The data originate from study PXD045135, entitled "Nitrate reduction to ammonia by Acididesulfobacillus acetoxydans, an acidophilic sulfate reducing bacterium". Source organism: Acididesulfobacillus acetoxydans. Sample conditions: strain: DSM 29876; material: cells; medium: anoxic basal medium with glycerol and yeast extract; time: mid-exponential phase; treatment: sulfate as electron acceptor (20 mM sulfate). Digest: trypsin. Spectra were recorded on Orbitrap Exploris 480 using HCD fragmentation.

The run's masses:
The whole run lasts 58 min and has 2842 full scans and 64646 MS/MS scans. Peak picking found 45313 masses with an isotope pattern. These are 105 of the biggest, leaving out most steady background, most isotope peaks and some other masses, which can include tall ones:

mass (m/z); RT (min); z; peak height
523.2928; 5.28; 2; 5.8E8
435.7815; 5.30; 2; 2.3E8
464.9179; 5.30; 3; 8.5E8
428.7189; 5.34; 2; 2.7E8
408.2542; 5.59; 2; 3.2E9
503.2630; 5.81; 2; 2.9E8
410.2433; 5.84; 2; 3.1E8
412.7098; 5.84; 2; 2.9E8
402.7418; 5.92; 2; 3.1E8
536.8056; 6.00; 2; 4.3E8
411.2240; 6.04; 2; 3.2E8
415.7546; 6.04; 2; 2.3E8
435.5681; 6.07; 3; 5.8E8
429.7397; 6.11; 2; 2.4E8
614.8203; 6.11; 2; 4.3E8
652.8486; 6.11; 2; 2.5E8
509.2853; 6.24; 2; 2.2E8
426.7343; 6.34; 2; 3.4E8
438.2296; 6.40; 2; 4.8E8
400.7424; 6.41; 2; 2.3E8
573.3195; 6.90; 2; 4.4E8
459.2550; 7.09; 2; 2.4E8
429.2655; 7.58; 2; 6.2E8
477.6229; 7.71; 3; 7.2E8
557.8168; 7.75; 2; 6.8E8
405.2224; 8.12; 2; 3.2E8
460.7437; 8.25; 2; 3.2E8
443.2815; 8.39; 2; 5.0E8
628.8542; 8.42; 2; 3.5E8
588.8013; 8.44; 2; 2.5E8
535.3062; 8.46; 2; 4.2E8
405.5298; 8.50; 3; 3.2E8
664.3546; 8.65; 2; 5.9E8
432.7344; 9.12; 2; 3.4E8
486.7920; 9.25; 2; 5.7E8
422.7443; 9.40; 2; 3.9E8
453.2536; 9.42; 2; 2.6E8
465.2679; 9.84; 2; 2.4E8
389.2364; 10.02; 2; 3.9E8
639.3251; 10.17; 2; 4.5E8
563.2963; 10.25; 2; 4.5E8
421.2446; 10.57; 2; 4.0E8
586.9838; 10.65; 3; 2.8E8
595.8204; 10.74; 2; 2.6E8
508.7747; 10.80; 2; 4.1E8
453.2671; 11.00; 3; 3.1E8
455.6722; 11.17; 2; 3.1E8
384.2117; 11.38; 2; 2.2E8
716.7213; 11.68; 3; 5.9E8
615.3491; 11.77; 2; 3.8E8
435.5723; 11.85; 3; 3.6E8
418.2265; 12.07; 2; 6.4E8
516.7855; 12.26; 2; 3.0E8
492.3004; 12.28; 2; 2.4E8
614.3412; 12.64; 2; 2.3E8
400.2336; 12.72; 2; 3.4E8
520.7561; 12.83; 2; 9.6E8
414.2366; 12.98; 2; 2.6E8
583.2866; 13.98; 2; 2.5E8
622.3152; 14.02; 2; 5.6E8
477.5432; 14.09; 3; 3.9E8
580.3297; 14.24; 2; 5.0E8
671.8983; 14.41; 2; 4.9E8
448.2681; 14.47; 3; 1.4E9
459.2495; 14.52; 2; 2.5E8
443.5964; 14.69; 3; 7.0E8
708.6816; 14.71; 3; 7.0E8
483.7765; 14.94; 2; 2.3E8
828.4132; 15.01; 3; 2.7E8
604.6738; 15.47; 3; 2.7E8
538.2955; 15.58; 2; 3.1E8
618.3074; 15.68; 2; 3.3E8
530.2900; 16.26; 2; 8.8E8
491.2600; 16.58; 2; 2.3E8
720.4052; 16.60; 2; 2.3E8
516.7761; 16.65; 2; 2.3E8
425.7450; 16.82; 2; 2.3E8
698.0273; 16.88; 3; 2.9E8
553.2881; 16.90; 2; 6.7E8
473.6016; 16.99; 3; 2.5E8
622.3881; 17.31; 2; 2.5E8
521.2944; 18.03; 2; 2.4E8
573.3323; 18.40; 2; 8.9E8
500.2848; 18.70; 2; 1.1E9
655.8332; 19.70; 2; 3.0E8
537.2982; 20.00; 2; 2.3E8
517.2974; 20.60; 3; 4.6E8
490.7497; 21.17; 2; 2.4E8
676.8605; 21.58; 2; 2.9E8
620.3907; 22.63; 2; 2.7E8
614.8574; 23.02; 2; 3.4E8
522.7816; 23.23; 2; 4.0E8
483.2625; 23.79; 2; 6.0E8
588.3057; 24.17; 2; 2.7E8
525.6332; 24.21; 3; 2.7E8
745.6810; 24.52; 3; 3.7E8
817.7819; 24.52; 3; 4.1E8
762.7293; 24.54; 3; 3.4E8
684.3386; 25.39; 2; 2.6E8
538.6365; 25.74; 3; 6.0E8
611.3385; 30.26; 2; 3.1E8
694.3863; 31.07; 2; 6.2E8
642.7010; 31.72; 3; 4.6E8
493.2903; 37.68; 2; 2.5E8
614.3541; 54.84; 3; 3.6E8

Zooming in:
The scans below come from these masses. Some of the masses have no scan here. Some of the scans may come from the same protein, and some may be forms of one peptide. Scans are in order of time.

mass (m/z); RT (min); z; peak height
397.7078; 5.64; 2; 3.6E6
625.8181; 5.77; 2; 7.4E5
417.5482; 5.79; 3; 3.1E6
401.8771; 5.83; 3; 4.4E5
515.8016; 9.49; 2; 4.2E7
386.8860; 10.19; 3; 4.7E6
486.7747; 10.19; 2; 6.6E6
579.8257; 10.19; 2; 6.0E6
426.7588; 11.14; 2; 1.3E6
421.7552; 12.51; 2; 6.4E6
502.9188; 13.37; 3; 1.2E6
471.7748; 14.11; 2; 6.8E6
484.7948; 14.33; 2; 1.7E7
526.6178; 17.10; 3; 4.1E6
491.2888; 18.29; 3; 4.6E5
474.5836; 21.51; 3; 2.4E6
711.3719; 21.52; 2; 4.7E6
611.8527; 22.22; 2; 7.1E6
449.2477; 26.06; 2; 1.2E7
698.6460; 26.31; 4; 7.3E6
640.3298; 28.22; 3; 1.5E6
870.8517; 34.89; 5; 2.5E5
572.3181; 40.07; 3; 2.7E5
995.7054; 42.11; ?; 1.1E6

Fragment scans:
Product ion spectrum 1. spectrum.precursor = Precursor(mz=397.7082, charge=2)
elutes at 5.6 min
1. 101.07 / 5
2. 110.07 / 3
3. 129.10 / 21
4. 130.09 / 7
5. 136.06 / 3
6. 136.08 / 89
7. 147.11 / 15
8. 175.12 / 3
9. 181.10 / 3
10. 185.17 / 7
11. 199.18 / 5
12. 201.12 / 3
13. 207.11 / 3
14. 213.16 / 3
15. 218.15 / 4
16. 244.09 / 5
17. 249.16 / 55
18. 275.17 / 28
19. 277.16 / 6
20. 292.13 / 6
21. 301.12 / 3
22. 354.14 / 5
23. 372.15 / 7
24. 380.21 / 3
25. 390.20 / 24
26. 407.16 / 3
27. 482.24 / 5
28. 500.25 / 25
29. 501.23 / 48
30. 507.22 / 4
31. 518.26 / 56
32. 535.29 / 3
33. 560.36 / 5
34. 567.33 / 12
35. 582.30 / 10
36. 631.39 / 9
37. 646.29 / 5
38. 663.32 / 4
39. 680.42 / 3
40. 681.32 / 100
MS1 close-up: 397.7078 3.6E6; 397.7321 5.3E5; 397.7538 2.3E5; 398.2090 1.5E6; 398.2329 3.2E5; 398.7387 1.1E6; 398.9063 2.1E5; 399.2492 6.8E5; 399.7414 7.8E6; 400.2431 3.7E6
Sequences that fit:
1. LYQDGAK	99%
Source protein: Glutamate/leucine/phenylalanine/valine dehydrogenase signature (DEACI_0616, A0A8S0X3C6)
Annotation: y1 at 147.11 | y2 at 218.15 | y3 at 275.17 | y4 at 390.20 | y5 at 518.26 | y6 at 681.32 | b2 at 277.16 | y1-H2O at 129.10 | y1-NH3 at 130.09 | y2-NH3 at 201.12 | y5-H2O at 500.25 | y5-NH3 at 501.23 | y6-H2O at 663.32 | a2 at 249.16 | internal QD at 244.09 | internal YQ at 292.13 | internal QDG at 301.12 | internal YQD at 407.16 | imm(Q) at 101.07 | imm(Y) at 136.08

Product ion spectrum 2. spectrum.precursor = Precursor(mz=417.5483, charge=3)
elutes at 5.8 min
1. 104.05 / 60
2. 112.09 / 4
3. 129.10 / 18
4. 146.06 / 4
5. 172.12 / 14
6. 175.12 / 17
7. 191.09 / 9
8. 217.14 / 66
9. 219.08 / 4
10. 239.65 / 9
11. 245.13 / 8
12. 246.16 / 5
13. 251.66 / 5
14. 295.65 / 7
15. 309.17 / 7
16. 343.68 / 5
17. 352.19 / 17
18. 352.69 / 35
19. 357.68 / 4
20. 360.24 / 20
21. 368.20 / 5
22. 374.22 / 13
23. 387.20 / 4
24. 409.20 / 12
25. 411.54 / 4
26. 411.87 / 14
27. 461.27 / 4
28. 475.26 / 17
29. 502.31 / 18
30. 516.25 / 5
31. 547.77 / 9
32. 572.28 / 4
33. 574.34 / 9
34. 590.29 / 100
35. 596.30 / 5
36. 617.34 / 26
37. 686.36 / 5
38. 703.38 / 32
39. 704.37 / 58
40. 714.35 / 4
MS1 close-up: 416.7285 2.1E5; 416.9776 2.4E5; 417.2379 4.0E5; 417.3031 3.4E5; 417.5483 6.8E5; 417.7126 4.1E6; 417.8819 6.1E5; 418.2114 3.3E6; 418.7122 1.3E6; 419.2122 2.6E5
Sequences that fit:
1. RTEEQEFRR	90%
Source protein: Phenylalanine--tRNA ligase beta subunit (pheT, A0A8S0WEA0)
Annotation: y1 at 175.12 | y3++ at 239.65 | y5++ at 368.20 | y8++ at 547.77 | b3 at 387.20 | b4 at 516.25 | y3-NH3 at 461.27 | precursor-H2O+++ at 411.54 | precursor-NH3+++ at 411.87 | imm(R-NH3) at 112.09

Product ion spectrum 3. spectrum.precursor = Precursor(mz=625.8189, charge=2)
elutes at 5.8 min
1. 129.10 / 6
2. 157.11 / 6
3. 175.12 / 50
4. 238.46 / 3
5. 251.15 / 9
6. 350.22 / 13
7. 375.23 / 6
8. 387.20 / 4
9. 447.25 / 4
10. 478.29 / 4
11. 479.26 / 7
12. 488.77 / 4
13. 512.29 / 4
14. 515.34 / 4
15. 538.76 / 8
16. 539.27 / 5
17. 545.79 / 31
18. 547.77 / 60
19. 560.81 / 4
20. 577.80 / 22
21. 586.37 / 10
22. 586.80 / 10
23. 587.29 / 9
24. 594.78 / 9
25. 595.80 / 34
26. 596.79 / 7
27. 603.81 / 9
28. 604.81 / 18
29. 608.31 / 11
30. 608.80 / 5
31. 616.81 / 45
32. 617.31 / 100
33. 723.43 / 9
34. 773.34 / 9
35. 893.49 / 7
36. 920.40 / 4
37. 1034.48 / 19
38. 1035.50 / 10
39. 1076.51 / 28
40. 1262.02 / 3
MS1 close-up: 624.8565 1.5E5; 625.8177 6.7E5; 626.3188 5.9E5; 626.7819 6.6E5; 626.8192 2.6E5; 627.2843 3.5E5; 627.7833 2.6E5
Same neutral mass as scan 2, at another charge and at about the same time. The peaks in common include scan 2's b3, y1 and y8++.
Sequences that fit:
1. RTEEQEFRR	95%
Source protein: Phenylalanine--tRNA ligase beta subunit (pheT, A0A8S0WEA0)
Annotation: y1 at 175.12 | y3 at 478.29 | y8++ at 547.77 | b3 at 387.20 | b6 at 773.34 | b8 at 1076.51 | b8++ at 538.76 | y1-H2O at 157.11 | precursor-H2O++ at 616.81 | precursor-NH3++ at 617.31

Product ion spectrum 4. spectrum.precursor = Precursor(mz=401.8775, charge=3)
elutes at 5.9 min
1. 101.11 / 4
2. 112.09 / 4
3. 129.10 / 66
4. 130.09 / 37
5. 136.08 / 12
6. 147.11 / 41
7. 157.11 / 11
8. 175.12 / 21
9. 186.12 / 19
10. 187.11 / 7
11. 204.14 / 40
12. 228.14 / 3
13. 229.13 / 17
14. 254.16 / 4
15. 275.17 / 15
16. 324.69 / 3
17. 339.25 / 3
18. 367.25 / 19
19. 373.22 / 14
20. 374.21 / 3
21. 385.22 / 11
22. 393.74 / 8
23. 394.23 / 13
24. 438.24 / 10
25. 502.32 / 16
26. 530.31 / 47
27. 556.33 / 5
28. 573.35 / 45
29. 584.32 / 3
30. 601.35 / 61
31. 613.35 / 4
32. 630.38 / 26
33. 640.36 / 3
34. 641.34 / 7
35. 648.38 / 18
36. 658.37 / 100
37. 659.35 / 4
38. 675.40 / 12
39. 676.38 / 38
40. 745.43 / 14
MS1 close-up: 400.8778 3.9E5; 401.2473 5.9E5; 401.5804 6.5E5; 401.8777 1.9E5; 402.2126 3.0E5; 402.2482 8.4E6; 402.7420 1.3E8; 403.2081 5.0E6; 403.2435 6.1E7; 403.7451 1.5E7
Sequences that fit:
1. RTEALGYHEK	60%
Source protein: TPR repeat region circular profile (DEACI_1893, A0A8S0W7X2), if the peptide is right
Annotation: y1 at 147.11 | y1-H2O at 129.10 | y1-NH3 at 130.09 | imm(K) at 101.11 | imm(R-NH3) at 112.09 | imm(Y) at 136.08
Another precursor seems to contribute: RPIYAGK [z=2] - y2 at 204.14 | b2 at 254.16 | y3 at 275.17 | y4 at 438.24 | b4 at 530.31 | b5 at 601.35 | y6 at 648.38 | b6 at 658.37

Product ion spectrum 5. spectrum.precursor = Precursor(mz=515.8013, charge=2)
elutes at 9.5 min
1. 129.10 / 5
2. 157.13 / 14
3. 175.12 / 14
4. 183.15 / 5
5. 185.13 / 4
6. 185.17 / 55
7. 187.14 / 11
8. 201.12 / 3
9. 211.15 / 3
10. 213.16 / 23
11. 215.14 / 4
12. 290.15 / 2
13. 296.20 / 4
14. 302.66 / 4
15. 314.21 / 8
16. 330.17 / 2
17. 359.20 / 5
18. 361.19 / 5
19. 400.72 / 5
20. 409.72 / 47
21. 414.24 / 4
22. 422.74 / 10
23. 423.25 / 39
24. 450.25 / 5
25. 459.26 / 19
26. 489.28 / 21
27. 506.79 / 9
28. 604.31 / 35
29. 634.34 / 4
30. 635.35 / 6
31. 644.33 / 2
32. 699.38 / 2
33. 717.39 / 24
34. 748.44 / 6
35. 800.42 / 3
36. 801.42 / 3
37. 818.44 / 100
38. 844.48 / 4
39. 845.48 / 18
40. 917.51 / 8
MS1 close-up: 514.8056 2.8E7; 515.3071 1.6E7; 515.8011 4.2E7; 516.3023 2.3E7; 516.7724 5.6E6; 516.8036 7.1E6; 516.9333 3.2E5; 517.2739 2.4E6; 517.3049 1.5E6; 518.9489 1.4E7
Sequences that fit:
1. LVTLDKADR	99%
Source protein: Phenylalanine--tRNA ligase beta subunit (pheT, A0A8S0WEA0)
Annotation: y1 at 175.12 | y2 at 290.15 | y3 at 361.19 | y4 at 489.28 | y5 at 604.31 | y5++ at 302.66 | y6 at 717.39 | y6++ at 359.20 | y7 at 818.44 | y7++ at 409.72 | y8 at 917.51 | y8++ at 459.26 | b2 at 213.16 | b3 at 314.21 | y6-H2O at 699.38 | y7-H2O at 800.42 | y7-NH3 at 801.42 | y7-H2O++ at 400.72 | y8-H2O++ at 450.25 | b3-H2O at 296.20 | a2 at 185.17 | precursor-H2O++ at 506.79 | internal TL-CO at 187.14 | internal VT at 201.12 | internal TL at 215.14 | internal TLD at 330.17

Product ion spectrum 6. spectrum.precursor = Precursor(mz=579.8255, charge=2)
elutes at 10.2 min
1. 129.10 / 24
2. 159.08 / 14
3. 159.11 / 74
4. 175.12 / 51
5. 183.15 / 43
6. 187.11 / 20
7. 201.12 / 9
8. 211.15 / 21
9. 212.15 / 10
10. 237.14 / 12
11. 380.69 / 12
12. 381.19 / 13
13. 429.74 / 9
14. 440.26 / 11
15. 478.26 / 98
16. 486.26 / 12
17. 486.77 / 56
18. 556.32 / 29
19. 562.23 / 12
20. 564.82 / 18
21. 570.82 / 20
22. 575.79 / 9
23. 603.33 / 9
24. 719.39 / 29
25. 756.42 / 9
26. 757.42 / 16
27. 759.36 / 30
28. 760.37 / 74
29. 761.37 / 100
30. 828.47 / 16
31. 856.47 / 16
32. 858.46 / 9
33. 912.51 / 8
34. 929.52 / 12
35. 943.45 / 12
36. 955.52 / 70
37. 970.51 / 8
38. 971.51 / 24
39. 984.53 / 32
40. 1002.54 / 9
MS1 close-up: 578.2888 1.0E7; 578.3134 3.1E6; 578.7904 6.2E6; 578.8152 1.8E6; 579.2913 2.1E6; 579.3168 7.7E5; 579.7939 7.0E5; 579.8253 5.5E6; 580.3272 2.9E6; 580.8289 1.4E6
Sequences that fit:
1. SVPRYPGVQR	99%
Source protein: Phenylalanine--tRNA ligase beta subunit (pheT, A0A8S0WEA0)
Annotation: y1 at 175.12 | y5 at 556.32 | y6 at 719.39 | y8++ at 486.77 | b2 at 187.11 | b4 at 440.26 | b5 at 603.33 | b8 at 856.47 | b9 at 984.53 | y7-NH3 at 858.46 | y7-NH3++ at 429.74 | y8-NH3 at 955.52 | y8-NH3++ at 478.26 | a2 at 159.11 | precursor-H2O++ at 570.82

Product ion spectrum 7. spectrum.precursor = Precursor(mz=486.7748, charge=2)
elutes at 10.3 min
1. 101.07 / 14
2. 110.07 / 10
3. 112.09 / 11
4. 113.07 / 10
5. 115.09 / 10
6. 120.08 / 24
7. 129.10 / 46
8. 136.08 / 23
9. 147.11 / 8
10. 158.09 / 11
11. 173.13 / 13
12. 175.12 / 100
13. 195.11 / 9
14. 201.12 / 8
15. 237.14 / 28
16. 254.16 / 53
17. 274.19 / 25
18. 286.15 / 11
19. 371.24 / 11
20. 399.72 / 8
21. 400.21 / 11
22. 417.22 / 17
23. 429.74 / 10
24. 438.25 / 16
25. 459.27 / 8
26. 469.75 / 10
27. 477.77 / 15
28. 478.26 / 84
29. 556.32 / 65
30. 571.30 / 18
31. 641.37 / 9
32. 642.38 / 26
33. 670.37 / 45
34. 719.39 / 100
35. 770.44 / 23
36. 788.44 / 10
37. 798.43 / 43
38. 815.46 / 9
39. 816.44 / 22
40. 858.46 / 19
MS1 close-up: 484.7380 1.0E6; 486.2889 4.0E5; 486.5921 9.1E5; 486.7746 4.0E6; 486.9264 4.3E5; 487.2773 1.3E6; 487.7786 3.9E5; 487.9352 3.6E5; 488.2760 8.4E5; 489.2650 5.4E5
Against scan 6, the neutral mass is about 186.10 Da lighter. The two peak together, so the shorter may have broken off the longer in the ion source. The peaks in common include that scan's y1, y5 and y6. Moved by the same mass: scan 6's b4 to 254.16 (b2 here), b5 to 417.22 (b3 here), b8 to 670.37 (b6 here), b9 to 798.43 (b7 here).
Sequences that fit:
1. PRYPGVQR	99%
Source protein: Phenylalanine--tRNA ligase beta subunit (pheT, A0A8S0WEA0)
Annotation: y1 at 175.12 | y4 at 459.27 | y5 at 556.32 | y6 at 719.39 | y7++ at 438.25 | b2 at 254.16 | b3 at 417.22 | b5 at 571.30 | b5++ at 286.15 | b6 at 670.37 | b7 at 798.43 | b7++ at 399.72 | y1-NH3 at 158.09 | y7-NH3 at 858.46 | y7-NH3++ at 429.74 | b2-NH3 at 237.14 | a6 at 642.38 | a7 at 770.44 | precursor-H2O++ at 477.77 | precursor-NH3++ at 478.26 | imm(Q) at 101.07 | imm(R-NH3) at 112.09 | imm(Y) at 136.08

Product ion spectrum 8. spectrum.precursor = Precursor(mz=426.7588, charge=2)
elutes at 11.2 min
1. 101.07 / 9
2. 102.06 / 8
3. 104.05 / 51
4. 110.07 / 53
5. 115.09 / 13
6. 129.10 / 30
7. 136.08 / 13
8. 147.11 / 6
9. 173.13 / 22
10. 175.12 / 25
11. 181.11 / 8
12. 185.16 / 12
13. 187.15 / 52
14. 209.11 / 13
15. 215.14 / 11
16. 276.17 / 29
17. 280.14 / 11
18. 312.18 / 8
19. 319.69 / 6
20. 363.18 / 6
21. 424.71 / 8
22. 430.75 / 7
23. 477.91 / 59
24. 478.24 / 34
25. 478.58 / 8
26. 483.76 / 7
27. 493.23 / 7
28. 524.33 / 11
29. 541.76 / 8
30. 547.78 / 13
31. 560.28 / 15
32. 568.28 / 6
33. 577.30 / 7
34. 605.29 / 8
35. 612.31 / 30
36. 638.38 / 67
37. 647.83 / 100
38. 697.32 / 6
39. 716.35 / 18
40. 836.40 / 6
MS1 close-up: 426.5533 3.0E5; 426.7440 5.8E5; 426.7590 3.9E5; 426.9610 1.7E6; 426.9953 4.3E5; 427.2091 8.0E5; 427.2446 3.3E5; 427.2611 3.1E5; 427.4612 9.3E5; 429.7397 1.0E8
Sequences that fit:
1. TLNVLHR	95%
Source protein: Thioredoxin (DEACI_2813, A0A8S0W4H4)
Annotation: y1 at 175.12 | y2 at 312.18 | y5 at 638.38 | y5++ at 319.69 | b2 at 215.14 | a2 at 187.15 | imm(H) at 110.07

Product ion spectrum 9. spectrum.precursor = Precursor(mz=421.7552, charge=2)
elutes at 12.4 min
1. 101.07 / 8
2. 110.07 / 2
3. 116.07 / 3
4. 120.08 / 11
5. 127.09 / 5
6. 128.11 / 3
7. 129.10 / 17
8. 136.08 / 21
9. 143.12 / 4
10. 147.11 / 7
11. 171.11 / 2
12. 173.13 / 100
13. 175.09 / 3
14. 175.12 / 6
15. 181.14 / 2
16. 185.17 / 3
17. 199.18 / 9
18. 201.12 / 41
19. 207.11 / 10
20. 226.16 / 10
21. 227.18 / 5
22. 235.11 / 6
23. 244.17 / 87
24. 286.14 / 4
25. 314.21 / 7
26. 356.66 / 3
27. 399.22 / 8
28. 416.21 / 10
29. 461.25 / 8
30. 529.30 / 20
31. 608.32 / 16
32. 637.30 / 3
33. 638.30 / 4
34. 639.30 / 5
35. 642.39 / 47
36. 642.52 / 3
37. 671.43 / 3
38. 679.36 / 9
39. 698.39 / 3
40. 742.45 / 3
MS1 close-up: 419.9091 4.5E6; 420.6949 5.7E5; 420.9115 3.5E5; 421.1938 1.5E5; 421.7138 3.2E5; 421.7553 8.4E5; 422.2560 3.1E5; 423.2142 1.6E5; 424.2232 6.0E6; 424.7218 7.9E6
Sequences that fit:
1. TVIIGDPK	99%
Source protein: Glutamate/leucine/phenylalanine/valine dehydrogenase signature (DEACI_0616, A0A8S0X3C6)
Annotation: y1 at 147.11 | y2 at 244.17 | y4 at 416.21 | y5 at 529.30 | y6 at 642.39 | b2 at 201.12 | b3 at 314.21 | y1-H2O at 129.10 | y2-H2O at 226.16 | a2 at 173.13 | internal IG-CO at 143.12 | internal IG at 171.11 | internal II-CO at 199.18 | internal II at 227.18 | internal IGD at 286.14 | internal IIGD at 399.22

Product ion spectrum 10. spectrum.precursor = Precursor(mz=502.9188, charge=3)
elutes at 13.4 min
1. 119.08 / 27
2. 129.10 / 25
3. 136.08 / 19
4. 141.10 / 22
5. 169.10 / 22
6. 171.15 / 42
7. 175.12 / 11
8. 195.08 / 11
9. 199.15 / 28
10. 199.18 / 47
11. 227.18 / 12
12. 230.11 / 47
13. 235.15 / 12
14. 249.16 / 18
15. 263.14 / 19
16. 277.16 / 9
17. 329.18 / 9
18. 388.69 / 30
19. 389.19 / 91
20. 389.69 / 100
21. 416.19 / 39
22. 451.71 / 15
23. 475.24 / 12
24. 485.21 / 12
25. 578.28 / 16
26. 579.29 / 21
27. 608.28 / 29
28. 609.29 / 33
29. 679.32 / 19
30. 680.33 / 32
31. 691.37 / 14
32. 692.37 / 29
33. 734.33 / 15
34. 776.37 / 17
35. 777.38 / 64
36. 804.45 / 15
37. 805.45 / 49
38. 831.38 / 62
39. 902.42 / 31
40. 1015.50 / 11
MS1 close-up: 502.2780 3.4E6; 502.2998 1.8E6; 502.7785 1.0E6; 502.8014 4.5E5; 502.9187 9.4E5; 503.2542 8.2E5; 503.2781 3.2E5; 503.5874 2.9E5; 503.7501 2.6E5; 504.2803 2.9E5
Sequences that fit:
1. TQVYIAPSGDHYR	99%
Source protein: DGTPase (DEACI_1290, A0A8S0W5T7)
Annotation: y1 at 175.12 | y3 at 475.24 | y6 at 734.33 | y7 at 831.38 | y7++ at 416.19 | y8 at 902.42 | y8++ at 451.71 | y9 at 1015.50 | b2 at 230.11 | b3 at 329.18 | imm(Y) at 136.08

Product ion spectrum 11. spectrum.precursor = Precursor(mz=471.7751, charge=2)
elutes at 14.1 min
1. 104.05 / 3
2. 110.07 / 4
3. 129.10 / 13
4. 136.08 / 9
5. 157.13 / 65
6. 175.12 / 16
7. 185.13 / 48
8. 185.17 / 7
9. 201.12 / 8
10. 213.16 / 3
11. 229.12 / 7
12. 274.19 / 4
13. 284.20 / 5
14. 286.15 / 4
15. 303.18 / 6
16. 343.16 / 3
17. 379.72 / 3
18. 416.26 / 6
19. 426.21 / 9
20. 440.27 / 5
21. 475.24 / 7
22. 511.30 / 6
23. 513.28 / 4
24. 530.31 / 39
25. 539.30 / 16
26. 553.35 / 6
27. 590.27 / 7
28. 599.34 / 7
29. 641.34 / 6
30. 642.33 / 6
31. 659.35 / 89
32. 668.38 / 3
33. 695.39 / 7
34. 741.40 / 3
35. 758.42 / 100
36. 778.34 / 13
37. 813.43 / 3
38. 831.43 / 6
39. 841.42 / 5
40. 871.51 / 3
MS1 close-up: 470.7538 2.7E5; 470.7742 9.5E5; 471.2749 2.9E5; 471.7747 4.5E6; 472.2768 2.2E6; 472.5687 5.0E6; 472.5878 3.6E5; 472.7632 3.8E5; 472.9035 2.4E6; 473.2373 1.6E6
Sequences that fit:
1. ALVENLQR	99%
Source protein: ParB-like nuclease domain protein (DEACI_0442, A0A8S0VVM7)
Annotation: y1 at 175.12 | y2 at 303.18 | y3 at 416.26 | y4 at 530.31 | y5 at 659.35 | y6 at 758.42 | y6++ at 379.72 | y7 at 871.51 | b2 at 185.13 | b3 at 284.20 | y2-NH3 at 286.15 | y4-NH3 at 513.28 | y5-H2O at 641.34 | y5-NH3 at 642.33 | y6-NH3 at 741.40 | a2 at 157.13 | internal LV-CO at 185.17 | internal VE-CO at 201.12 | internal LV at 213.16 | internal VE at 229.12 | internal VEN at 343.16
Another precursor seems to contribute: RPDGIVGMDYHR [z=3] - b4 at 426.21 | y3 at 475.24 | b5 at 539.30 | y4 at 590.27 | b7 at 695.39 | y6 at 778.34

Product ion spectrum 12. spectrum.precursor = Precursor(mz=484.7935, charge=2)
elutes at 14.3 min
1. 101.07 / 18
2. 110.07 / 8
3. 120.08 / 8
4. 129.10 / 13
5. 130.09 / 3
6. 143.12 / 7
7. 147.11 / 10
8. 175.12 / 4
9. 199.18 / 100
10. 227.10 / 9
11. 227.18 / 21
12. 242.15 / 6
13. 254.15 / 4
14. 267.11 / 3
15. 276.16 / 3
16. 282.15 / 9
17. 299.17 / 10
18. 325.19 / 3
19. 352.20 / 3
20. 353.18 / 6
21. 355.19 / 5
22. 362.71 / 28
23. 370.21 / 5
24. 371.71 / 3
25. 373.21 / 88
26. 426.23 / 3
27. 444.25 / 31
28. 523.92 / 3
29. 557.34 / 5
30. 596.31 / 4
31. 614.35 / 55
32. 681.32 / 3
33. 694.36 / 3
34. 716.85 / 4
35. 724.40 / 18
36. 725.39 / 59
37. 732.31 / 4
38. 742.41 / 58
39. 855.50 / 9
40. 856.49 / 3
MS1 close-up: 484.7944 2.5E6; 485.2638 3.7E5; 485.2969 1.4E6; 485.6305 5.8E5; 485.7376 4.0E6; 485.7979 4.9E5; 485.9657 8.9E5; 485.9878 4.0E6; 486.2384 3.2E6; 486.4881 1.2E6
Sequences that fit:
1. LIQGIAPEK	99%
Source protein: Nucleotide-binding protein DEACI_0378 (DEACI_0378, A0A8S0VY17)
Annotation: y1 at 147.11 | y2 at 276.16 | y3 at 373.21 | y4 at 444.25 | y5 at 557.34 | y6 at 614.35 | y7 at 742.41 | y7++ at 371.71 | y8 at 855.50 | b2 at 227.18 | y1-H2O at 129.10 | y1-NH3 at 130.09 | y4-H2O at 426.23 | y6-NH3++ at 299.17 | y7-H2O at 724.40 | y7-NH3 at 725.39 | y7-H2O++ at 362.71 | a2 at 199.18 | internal PE at 227.10 | internal IQ at 242.15 | internal QGIA at 370.21 | imm(Q) at 101.07

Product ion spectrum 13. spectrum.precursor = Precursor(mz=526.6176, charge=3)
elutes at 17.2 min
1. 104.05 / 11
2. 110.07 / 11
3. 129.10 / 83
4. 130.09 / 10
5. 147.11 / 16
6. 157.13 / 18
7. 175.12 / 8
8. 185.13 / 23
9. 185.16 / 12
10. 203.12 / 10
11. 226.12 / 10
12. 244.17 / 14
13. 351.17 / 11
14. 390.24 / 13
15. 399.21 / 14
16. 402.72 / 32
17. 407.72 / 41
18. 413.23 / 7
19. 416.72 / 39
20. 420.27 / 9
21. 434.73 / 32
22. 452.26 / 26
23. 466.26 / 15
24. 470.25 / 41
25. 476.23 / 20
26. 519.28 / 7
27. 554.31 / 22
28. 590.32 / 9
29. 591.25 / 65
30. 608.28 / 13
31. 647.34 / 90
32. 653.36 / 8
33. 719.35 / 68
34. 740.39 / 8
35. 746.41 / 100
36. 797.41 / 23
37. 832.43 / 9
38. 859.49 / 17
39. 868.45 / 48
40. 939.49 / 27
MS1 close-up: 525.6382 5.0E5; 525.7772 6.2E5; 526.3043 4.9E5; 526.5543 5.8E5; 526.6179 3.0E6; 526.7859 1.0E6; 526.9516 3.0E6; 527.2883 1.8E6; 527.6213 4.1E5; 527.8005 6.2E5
Sequences that fit:
1. RDGFDKIVGAESGVK	99%
Source protein: D-ribose-binding protein (DEACI_0955, A0A8S0W7J6)
Annotation: y1 at 147.11 | y4 at 390.24 | y5 at 519.28 | y6 at 590.32 | y7 at 647.34 | y8 at 746.41 | y9 at 859.49 | b4 at 476.23 | b5 at 591.25 | b6 at 719.35 | b7 at 832.43 | b7++ at 416.72 | b8++ at 466.26 | y1-H2O at 129.10 | y1-NH3 at 130.09 | b6-H2O++ at 351.17 | b7-H2O++ at 407.72

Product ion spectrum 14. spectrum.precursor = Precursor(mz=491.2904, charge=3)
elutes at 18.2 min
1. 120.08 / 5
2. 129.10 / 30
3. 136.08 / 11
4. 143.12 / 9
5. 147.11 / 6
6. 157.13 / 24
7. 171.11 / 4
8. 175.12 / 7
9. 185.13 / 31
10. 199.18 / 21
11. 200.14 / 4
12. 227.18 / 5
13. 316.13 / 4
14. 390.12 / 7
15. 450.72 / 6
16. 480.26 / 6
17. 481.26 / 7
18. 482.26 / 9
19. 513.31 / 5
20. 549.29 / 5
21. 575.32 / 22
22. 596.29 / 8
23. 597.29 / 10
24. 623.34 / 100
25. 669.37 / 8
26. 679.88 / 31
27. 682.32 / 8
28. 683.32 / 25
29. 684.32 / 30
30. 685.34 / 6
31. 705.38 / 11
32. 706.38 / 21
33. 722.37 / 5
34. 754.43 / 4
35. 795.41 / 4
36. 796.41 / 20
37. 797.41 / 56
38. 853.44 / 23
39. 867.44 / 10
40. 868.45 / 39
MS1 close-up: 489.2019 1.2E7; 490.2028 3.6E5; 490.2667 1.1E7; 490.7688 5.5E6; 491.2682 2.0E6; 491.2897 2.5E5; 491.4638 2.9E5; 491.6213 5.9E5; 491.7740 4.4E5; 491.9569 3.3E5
Sequences that fit:
1. LLGYSRIPATQPR	90%
Source protein: Phenylalanine--tRNA ligase beta subunit (pheT, A0A8S0WEA0)
Annotation: y1 at 175.12 | y6 at 669.37 | y9++ at 513.31 | y11++ at 623.34 | y12++ at 679.88 | b2 at 227.18 | a2 at 199.18 | imm(Y) at 136.08

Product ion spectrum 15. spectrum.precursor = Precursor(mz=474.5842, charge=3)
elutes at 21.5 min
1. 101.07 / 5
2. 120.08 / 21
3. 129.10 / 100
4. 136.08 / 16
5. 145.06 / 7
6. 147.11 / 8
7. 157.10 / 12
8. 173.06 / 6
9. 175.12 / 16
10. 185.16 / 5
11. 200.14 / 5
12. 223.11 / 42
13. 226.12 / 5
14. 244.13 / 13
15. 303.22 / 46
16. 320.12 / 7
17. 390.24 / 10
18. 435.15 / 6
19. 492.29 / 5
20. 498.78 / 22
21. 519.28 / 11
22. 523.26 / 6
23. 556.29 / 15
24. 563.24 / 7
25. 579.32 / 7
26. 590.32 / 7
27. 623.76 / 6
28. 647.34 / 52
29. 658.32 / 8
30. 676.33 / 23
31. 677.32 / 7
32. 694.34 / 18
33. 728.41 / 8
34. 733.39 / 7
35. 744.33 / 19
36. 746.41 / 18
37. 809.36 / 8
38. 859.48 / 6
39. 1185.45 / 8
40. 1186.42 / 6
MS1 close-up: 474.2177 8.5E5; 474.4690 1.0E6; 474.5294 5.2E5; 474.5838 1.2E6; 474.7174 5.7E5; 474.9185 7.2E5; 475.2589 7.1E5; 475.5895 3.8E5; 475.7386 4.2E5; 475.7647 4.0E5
Against scan 13, this peptide measures about 156.10 Da lighter. Recurring here: that scan's y1, y4, y5, y6, y7, y8 and y9. Shifted by that mass: that scan's b4 to 320.12 (b3 here), b5 to 435.15 (b4 here), b6 to 563.24 (b5 here), b7 to 676.33 (b6 here).
Sequences that fit:
1. DGFDKIVGAESGVK	99%
Source protein: D-ribose-binding protein (DEACI_0955, A0A8S0W7J6)
Annotation: y1 at 147.11 | y4 at 390.24 | y5 at 519.28 | y6 at 590.32 | y7 at 647.34 | y8 at 746.41 | y9 at 859.48 | b2 at 173.06 | b3 at 320.12 | b4 at 435.15 | b5 at 563.24 | b6 at 676.33 | y1-H2O at 129.10 | b6-H2O at 658.32 | a2 at 145.06 | internal SGV-H2O at 226.12 | internal SGV at 244.13 | imm(F) at 120.08

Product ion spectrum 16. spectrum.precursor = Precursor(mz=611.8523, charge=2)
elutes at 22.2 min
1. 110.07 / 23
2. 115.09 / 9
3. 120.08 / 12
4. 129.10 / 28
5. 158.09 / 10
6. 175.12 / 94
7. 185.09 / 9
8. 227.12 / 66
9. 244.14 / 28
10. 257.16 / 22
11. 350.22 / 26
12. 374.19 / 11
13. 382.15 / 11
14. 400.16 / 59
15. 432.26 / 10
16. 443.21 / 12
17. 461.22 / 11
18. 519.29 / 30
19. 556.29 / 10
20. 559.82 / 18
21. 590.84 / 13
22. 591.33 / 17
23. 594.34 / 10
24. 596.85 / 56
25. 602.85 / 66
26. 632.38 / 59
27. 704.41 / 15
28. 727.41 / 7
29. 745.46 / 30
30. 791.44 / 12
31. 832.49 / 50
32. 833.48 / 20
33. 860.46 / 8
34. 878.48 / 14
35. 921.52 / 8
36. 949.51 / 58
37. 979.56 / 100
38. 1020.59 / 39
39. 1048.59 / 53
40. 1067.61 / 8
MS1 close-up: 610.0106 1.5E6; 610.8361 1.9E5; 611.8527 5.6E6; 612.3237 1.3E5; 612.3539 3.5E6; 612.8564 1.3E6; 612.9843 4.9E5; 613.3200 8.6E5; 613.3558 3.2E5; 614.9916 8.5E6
Sequences that fit:
1. SRFSILSSAVR	99%
Source protein: DsrC-like domain protein (DEACI_4129, A0A8S0XDA4)
Annotation: y1 at 175.12 | y4 at 432.26 | y5 at 519.29 | y6 at 632.38 | y7 at 745.46 | y8 at 832.49 | y9 at 979.56 | b2 at 244.14 | b5 at 591.33 | b6 at 704.41 | b7 at 791.44 | b8 at 878.48 | b9 at 949.51 | b10 at 1048.59 | y1-NH3 at 158.09 | y2-NH3 at 257.16 | y10-NH3++ at 559.82 | b2-NH3 at 227.12 | b3-NH3 at 374.19 | b4-NH3 at 461.22 | b8-H2O at 860.46 | a9 at 921.52 | a10 at 1020.59 | precursor-H2O++ at 602.85 | imm(F) at 120.08

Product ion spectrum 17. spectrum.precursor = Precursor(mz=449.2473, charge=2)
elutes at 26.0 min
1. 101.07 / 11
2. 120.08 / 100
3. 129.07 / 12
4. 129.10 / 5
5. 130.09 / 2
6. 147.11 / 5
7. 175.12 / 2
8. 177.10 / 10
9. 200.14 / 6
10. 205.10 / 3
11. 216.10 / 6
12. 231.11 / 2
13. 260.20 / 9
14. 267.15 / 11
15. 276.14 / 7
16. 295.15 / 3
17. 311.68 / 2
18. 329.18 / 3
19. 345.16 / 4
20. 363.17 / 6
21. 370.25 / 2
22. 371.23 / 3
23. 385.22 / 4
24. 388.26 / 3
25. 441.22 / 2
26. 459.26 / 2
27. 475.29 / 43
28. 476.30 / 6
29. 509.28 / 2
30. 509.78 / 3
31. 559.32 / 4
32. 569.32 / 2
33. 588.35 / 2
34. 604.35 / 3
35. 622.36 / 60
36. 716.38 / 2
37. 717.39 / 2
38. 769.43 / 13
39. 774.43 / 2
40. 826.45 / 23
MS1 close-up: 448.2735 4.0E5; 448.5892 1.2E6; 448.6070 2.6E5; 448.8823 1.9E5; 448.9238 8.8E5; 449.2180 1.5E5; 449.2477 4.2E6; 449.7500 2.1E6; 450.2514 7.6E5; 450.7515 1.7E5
Sequences that fit:
1. AGFFSQLK	99%
Source protein: Signal recognition particle receptor FtsY (ftsY, A0A8S0X0R1)
Annotation: y1 at 147.11 | y2 at 260.20 | y3 at 388.26 | y4 at 475.29 | y5 at 622.36 | y5++ at 311.68 | y6 at 769.43 | y6++ at 385.22 | y7 at 826.45 | b2 at 129.07 | b3 at 276.14 | y1-H2O at 129.10 | y1-NH3 at 130.09 | y3-H2O at 370.25 | y3-NH3 at 371.23 | y5-H2O at 604.35 | a2 at 101.07 | internal GF-CO at 177.10 | internal GF at 205.10 | internal SQ at 216.10 | internal FF-CO at 267.15 | internal FF at 295.15 | internal SQL at 329.18 | internal FSQ-H2O at 345.16 | internal FSQ at 363.17 | imm(F) at 120.08

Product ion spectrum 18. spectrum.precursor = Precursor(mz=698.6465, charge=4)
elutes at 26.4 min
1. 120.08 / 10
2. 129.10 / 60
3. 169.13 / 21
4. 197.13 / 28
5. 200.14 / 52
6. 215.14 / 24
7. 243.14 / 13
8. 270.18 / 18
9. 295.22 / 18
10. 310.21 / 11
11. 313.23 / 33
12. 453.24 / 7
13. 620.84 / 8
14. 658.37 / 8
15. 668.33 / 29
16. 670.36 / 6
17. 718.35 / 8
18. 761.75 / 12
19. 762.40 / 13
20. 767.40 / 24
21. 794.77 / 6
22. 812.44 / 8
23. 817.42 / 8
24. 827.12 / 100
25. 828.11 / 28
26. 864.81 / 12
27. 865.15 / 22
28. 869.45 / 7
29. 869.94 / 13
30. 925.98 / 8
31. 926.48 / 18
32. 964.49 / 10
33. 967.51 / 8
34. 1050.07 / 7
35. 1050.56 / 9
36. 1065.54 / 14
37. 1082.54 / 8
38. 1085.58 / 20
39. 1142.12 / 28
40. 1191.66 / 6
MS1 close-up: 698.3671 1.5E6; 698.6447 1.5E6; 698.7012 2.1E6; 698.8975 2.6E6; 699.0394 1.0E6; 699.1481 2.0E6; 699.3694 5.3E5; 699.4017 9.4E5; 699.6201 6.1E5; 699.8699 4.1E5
Sequences that fit:
1. AKIPVIAVDRPAEGPIVTFVGRDNEK	90%
Source protein: D-ribose-binding protein (DEACI_0955, A0A8S0W7J6)
Annotation: y6 at 718.35 | y7 at 817.42 | y8 at 964.49 | y9 at 1065.54 | y20++ at 1085.58 | y21++ at 1142.12 | y21+++ at 761.75 | y22++ at 1191.66 | y22+++ at 794.77 | y23+++ at 827.12 | y24+++ at 864.81 | b2 at 200.14 | b3 at 313.23 | y1-H2O at 129.10 | b3-H2O at 295.22 | b4-NH3++ at 197.13 | internal IPV at 310.21 | imm(F) at 120.08 | y24+++ 13C at 865.15
Another precursor seems to contribute: ELIDVKNQADSLVYQTEK [z=3] - b2 at 243.14 | y5 at 668.33 | y6 at 767.40 | y8 at 967.51 | y9 at 1082.54

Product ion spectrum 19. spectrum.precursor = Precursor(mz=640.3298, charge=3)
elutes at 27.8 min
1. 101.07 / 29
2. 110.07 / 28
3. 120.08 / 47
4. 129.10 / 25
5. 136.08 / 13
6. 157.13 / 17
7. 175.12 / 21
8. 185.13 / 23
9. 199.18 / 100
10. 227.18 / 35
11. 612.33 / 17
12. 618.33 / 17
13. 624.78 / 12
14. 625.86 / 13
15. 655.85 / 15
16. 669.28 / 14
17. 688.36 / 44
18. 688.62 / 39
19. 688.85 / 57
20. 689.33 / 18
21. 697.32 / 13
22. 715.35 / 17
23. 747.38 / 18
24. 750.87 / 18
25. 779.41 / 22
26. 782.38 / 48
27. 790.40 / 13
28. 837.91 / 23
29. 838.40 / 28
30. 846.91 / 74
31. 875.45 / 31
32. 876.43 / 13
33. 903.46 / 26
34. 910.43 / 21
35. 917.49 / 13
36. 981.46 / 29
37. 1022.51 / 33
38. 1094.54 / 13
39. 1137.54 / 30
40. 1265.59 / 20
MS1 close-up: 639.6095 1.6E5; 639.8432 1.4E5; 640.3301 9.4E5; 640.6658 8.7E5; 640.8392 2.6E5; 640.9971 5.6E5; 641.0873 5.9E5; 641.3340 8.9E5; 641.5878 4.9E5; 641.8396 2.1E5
Sequences that fit:
1. IIEGIQQDFGAEWRKE	99%
Source protein: Phenylalanine--tRNA ligase beta subunit (pheT, A0A8S0WEA0)
Annotation: y4 at 618.33 | y5 at 747.38 | y7 at 875.45 | y8 at 1022.51 | y9 at 1137.54 | y10 at 1265.59 | y11++ at 697.32 | y13++ at 782.38 | y14++ at 846.91 | y15++ at 903.46 | b2 at 227.18 | y10-NH3++ at 624.78 | y14-H2O++ at 837.91 | y14-NH3++ at 838.40 | a2 at 199.18 | imm(Q) at 101.07 | imm(F) at 120.08

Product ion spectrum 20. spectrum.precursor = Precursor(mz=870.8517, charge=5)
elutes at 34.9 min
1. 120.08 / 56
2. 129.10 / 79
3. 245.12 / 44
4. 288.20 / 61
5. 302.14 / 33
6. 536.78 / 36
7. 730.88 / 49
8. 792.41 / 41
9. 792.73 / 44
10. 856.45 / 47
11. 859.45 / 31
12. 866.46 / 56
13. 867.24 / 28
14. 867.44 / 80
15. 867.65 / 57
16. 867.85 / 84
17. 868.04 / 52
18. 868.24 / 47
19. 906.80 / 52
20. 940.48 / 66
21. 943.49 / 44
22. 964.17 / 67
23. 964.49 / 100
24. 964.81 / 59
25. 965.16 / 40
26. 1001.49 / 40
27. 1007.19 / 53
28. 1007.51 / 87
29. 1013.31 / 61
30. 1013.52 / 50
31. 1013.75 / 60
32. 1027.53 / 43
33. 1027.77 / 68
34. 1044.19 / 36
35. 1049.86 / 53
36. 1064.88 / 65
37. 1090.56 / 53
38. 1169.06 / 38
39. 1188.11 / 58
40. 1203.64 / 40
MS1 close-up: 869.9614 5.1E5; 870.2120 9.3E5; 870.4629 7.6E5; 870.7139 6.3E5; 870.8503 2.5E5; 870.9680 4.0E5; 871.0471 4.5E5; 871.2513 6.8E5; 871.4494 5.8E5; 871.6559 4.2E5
Sequences that fit:
1. RLTEDLQSFLQEATGSAKPGYVTIPIRDREPQAENHGPE	90%
Source protein: YtxH-like protein (DEACI_0706, A0A8S0XV74)
Annotation: y2 at 245.12 | y3 at 302.14 | y21++ at 1188.11 | y21+++ at 792.41 | y25+++ at 906.80 | y26+++ at 940.48 | y27+++ at 964.17 | y28+++ at 1007.19 | y29+++ at 1049.86 | b7 at 856.45 | b8 at 943.49 | b9 at 1090.56 | b10 at 1203.64 | b12++ at 730.88 | b9-H2O++ at 536.78 | precursor-H2O^5 at 867.24 | precursor-NH3^5 at 867.44 | imm(F) at 120.08 | precursor-NH3^5 13C at 867.65 | precursor-NH3^5 13C2 at 867.85

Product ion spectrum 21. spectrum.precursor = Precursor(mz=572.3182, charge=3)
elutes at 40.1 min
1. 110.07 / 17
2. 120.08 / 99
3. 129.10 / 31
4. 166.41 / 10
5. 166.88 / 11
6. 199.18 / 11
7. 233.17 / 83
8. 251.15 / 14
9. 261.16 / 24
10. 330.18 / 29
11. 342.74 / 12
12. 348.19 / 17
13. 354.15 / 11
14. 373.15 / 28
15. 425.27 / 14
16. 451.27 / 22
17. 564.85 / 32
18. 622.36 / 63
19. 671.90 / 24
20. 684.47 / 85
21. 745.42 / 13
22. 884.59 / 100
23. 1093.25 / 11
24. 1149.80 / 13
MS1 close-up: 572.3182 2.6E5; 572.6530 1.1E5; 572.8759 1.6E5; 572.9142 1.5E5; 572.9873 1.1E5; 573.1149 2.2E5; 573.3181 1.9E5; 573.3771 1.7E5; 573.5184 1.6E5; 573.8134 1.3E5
Sequences that fit:
1. [-17.0265]-QNFVDKVGELLTGRR	90%
Source protein: Signal recognition particle receptor FtsY (ftsY, A0A8S0X0R1)
Annotation: y8++ at 451.27 | y10++ at 564.85 | y11++ at 622.36 | y12++ at 671.90 | b3 at 373.15 | imm(F) at 120.08

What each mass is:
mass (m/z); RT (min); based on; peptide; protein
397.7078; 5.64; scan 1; LYQDGAK; Glutamate/leucine/phenylalanine/valine dehydrogenase signature (A0A8S0X3C6)
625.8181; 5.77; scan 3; RTEEQEFRR; pheT
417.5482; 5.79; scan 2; RTEEQEFRR; pheT
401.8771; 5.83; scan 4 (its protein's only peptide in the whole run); RTEALGYHEK (uncertain); TPR repeat region circular profile (A0A8S0W7X2), if the peptide is right (rests on one peptide)
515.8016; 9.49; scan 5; LVTLDKADR; pheT
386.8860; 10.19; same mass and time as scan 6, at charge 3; SVPRYPGVQR; pheT
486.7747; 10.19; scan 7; PRYPGVQR; pheT
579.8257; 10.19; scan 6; SVPRYPGVQR; pheT
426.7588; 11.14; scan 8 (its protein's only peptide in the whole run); TLNVLHR; Thioredoxin (A0A8S0W4H4) (rests on one peptide)
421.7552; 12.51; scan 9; TVIIGDPK; Glutamate/leucine/phenylalanine/valine dehydrogenase signature (A0A8S0X3C6)
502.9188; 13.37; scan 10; TQVYIAPSGDHYR; DGTPase (A0A8S0W5T7)
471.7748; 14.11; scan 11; ALVENLQR; ParB-like nuclease domain protein (A0A8S0VVM7)
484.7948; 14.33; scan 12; LIQGIAPEK; Nucleotide-binding protein DEACI_0378 (A0A8S0VY17)
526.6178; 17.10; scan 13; RDGFDKIVGAESGVK; D-ribose-binding protein (A0A8S0W7J6)
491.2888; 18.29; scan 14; LLGYSRIPATQPR; pheT
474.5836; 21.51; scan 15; DGFDKIVGAESGVK; D-ribose-binding protein (A0A8S0W7J6)
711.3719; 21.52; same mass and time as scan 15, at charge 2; DGFDKIVGAESGVK; D-ribose-binding protein (A0A8S0W7J6)
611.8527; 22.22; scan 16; SRFSILSSAVR; DsrC-like domain protein (A0A8S0XDA4)
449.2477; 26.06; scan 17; AGFFSQLK; ftsY
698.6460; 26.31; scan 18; AKIPVIAVDRPAEGPIVTFVGRDNEK; D-ribose-binding protein (A0A8S0W7J6)
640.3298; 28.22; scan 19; IIEGIQQDFGAEWRKE; pheT
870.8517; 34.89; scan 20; RLTEDLQSFLQEATGSAKPGYVTIPIRDREPQAENHGPE; YtxH-like protein (A0A8S0XV74)
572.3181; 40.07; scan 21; [-17.0265]-QNFVDKVGELLTGRR; ftsY
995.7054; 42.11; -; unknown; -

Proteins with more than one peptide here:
- Scans 1 and 9: 2 peptides of Glutamate/leucine/phenylalanine/valine dehydrogenase signature (DEACI_0616, A0A8S0X3C6). These scans cover residues 89-96 and 200-206 of its 364 residues.
- Scans 2, 3, 5, 6, 7, 14 and 19: 6 peptides of Phenylalanine--tRNA ligase beta subunit (pheT, A0A8S0WEA0). These scans cover residues 295-303, 474-486, 494-502, 707-716 and 789-804 of its 804 residues.
- Scans 13, 15 and 18: 3 peptides of D-ribose-binding protein (DEACI_0955, A0A8S0W7J6). These scans cover residues 127-152 and 191-205 of its 342 residues.
- Scans 17 and 21: 2 peptides of Signal recognition particle receptor FtsY (ftsY, A0A8S0X0R1). These scans cover residues 2-9 and 17-31 of its 310 residues.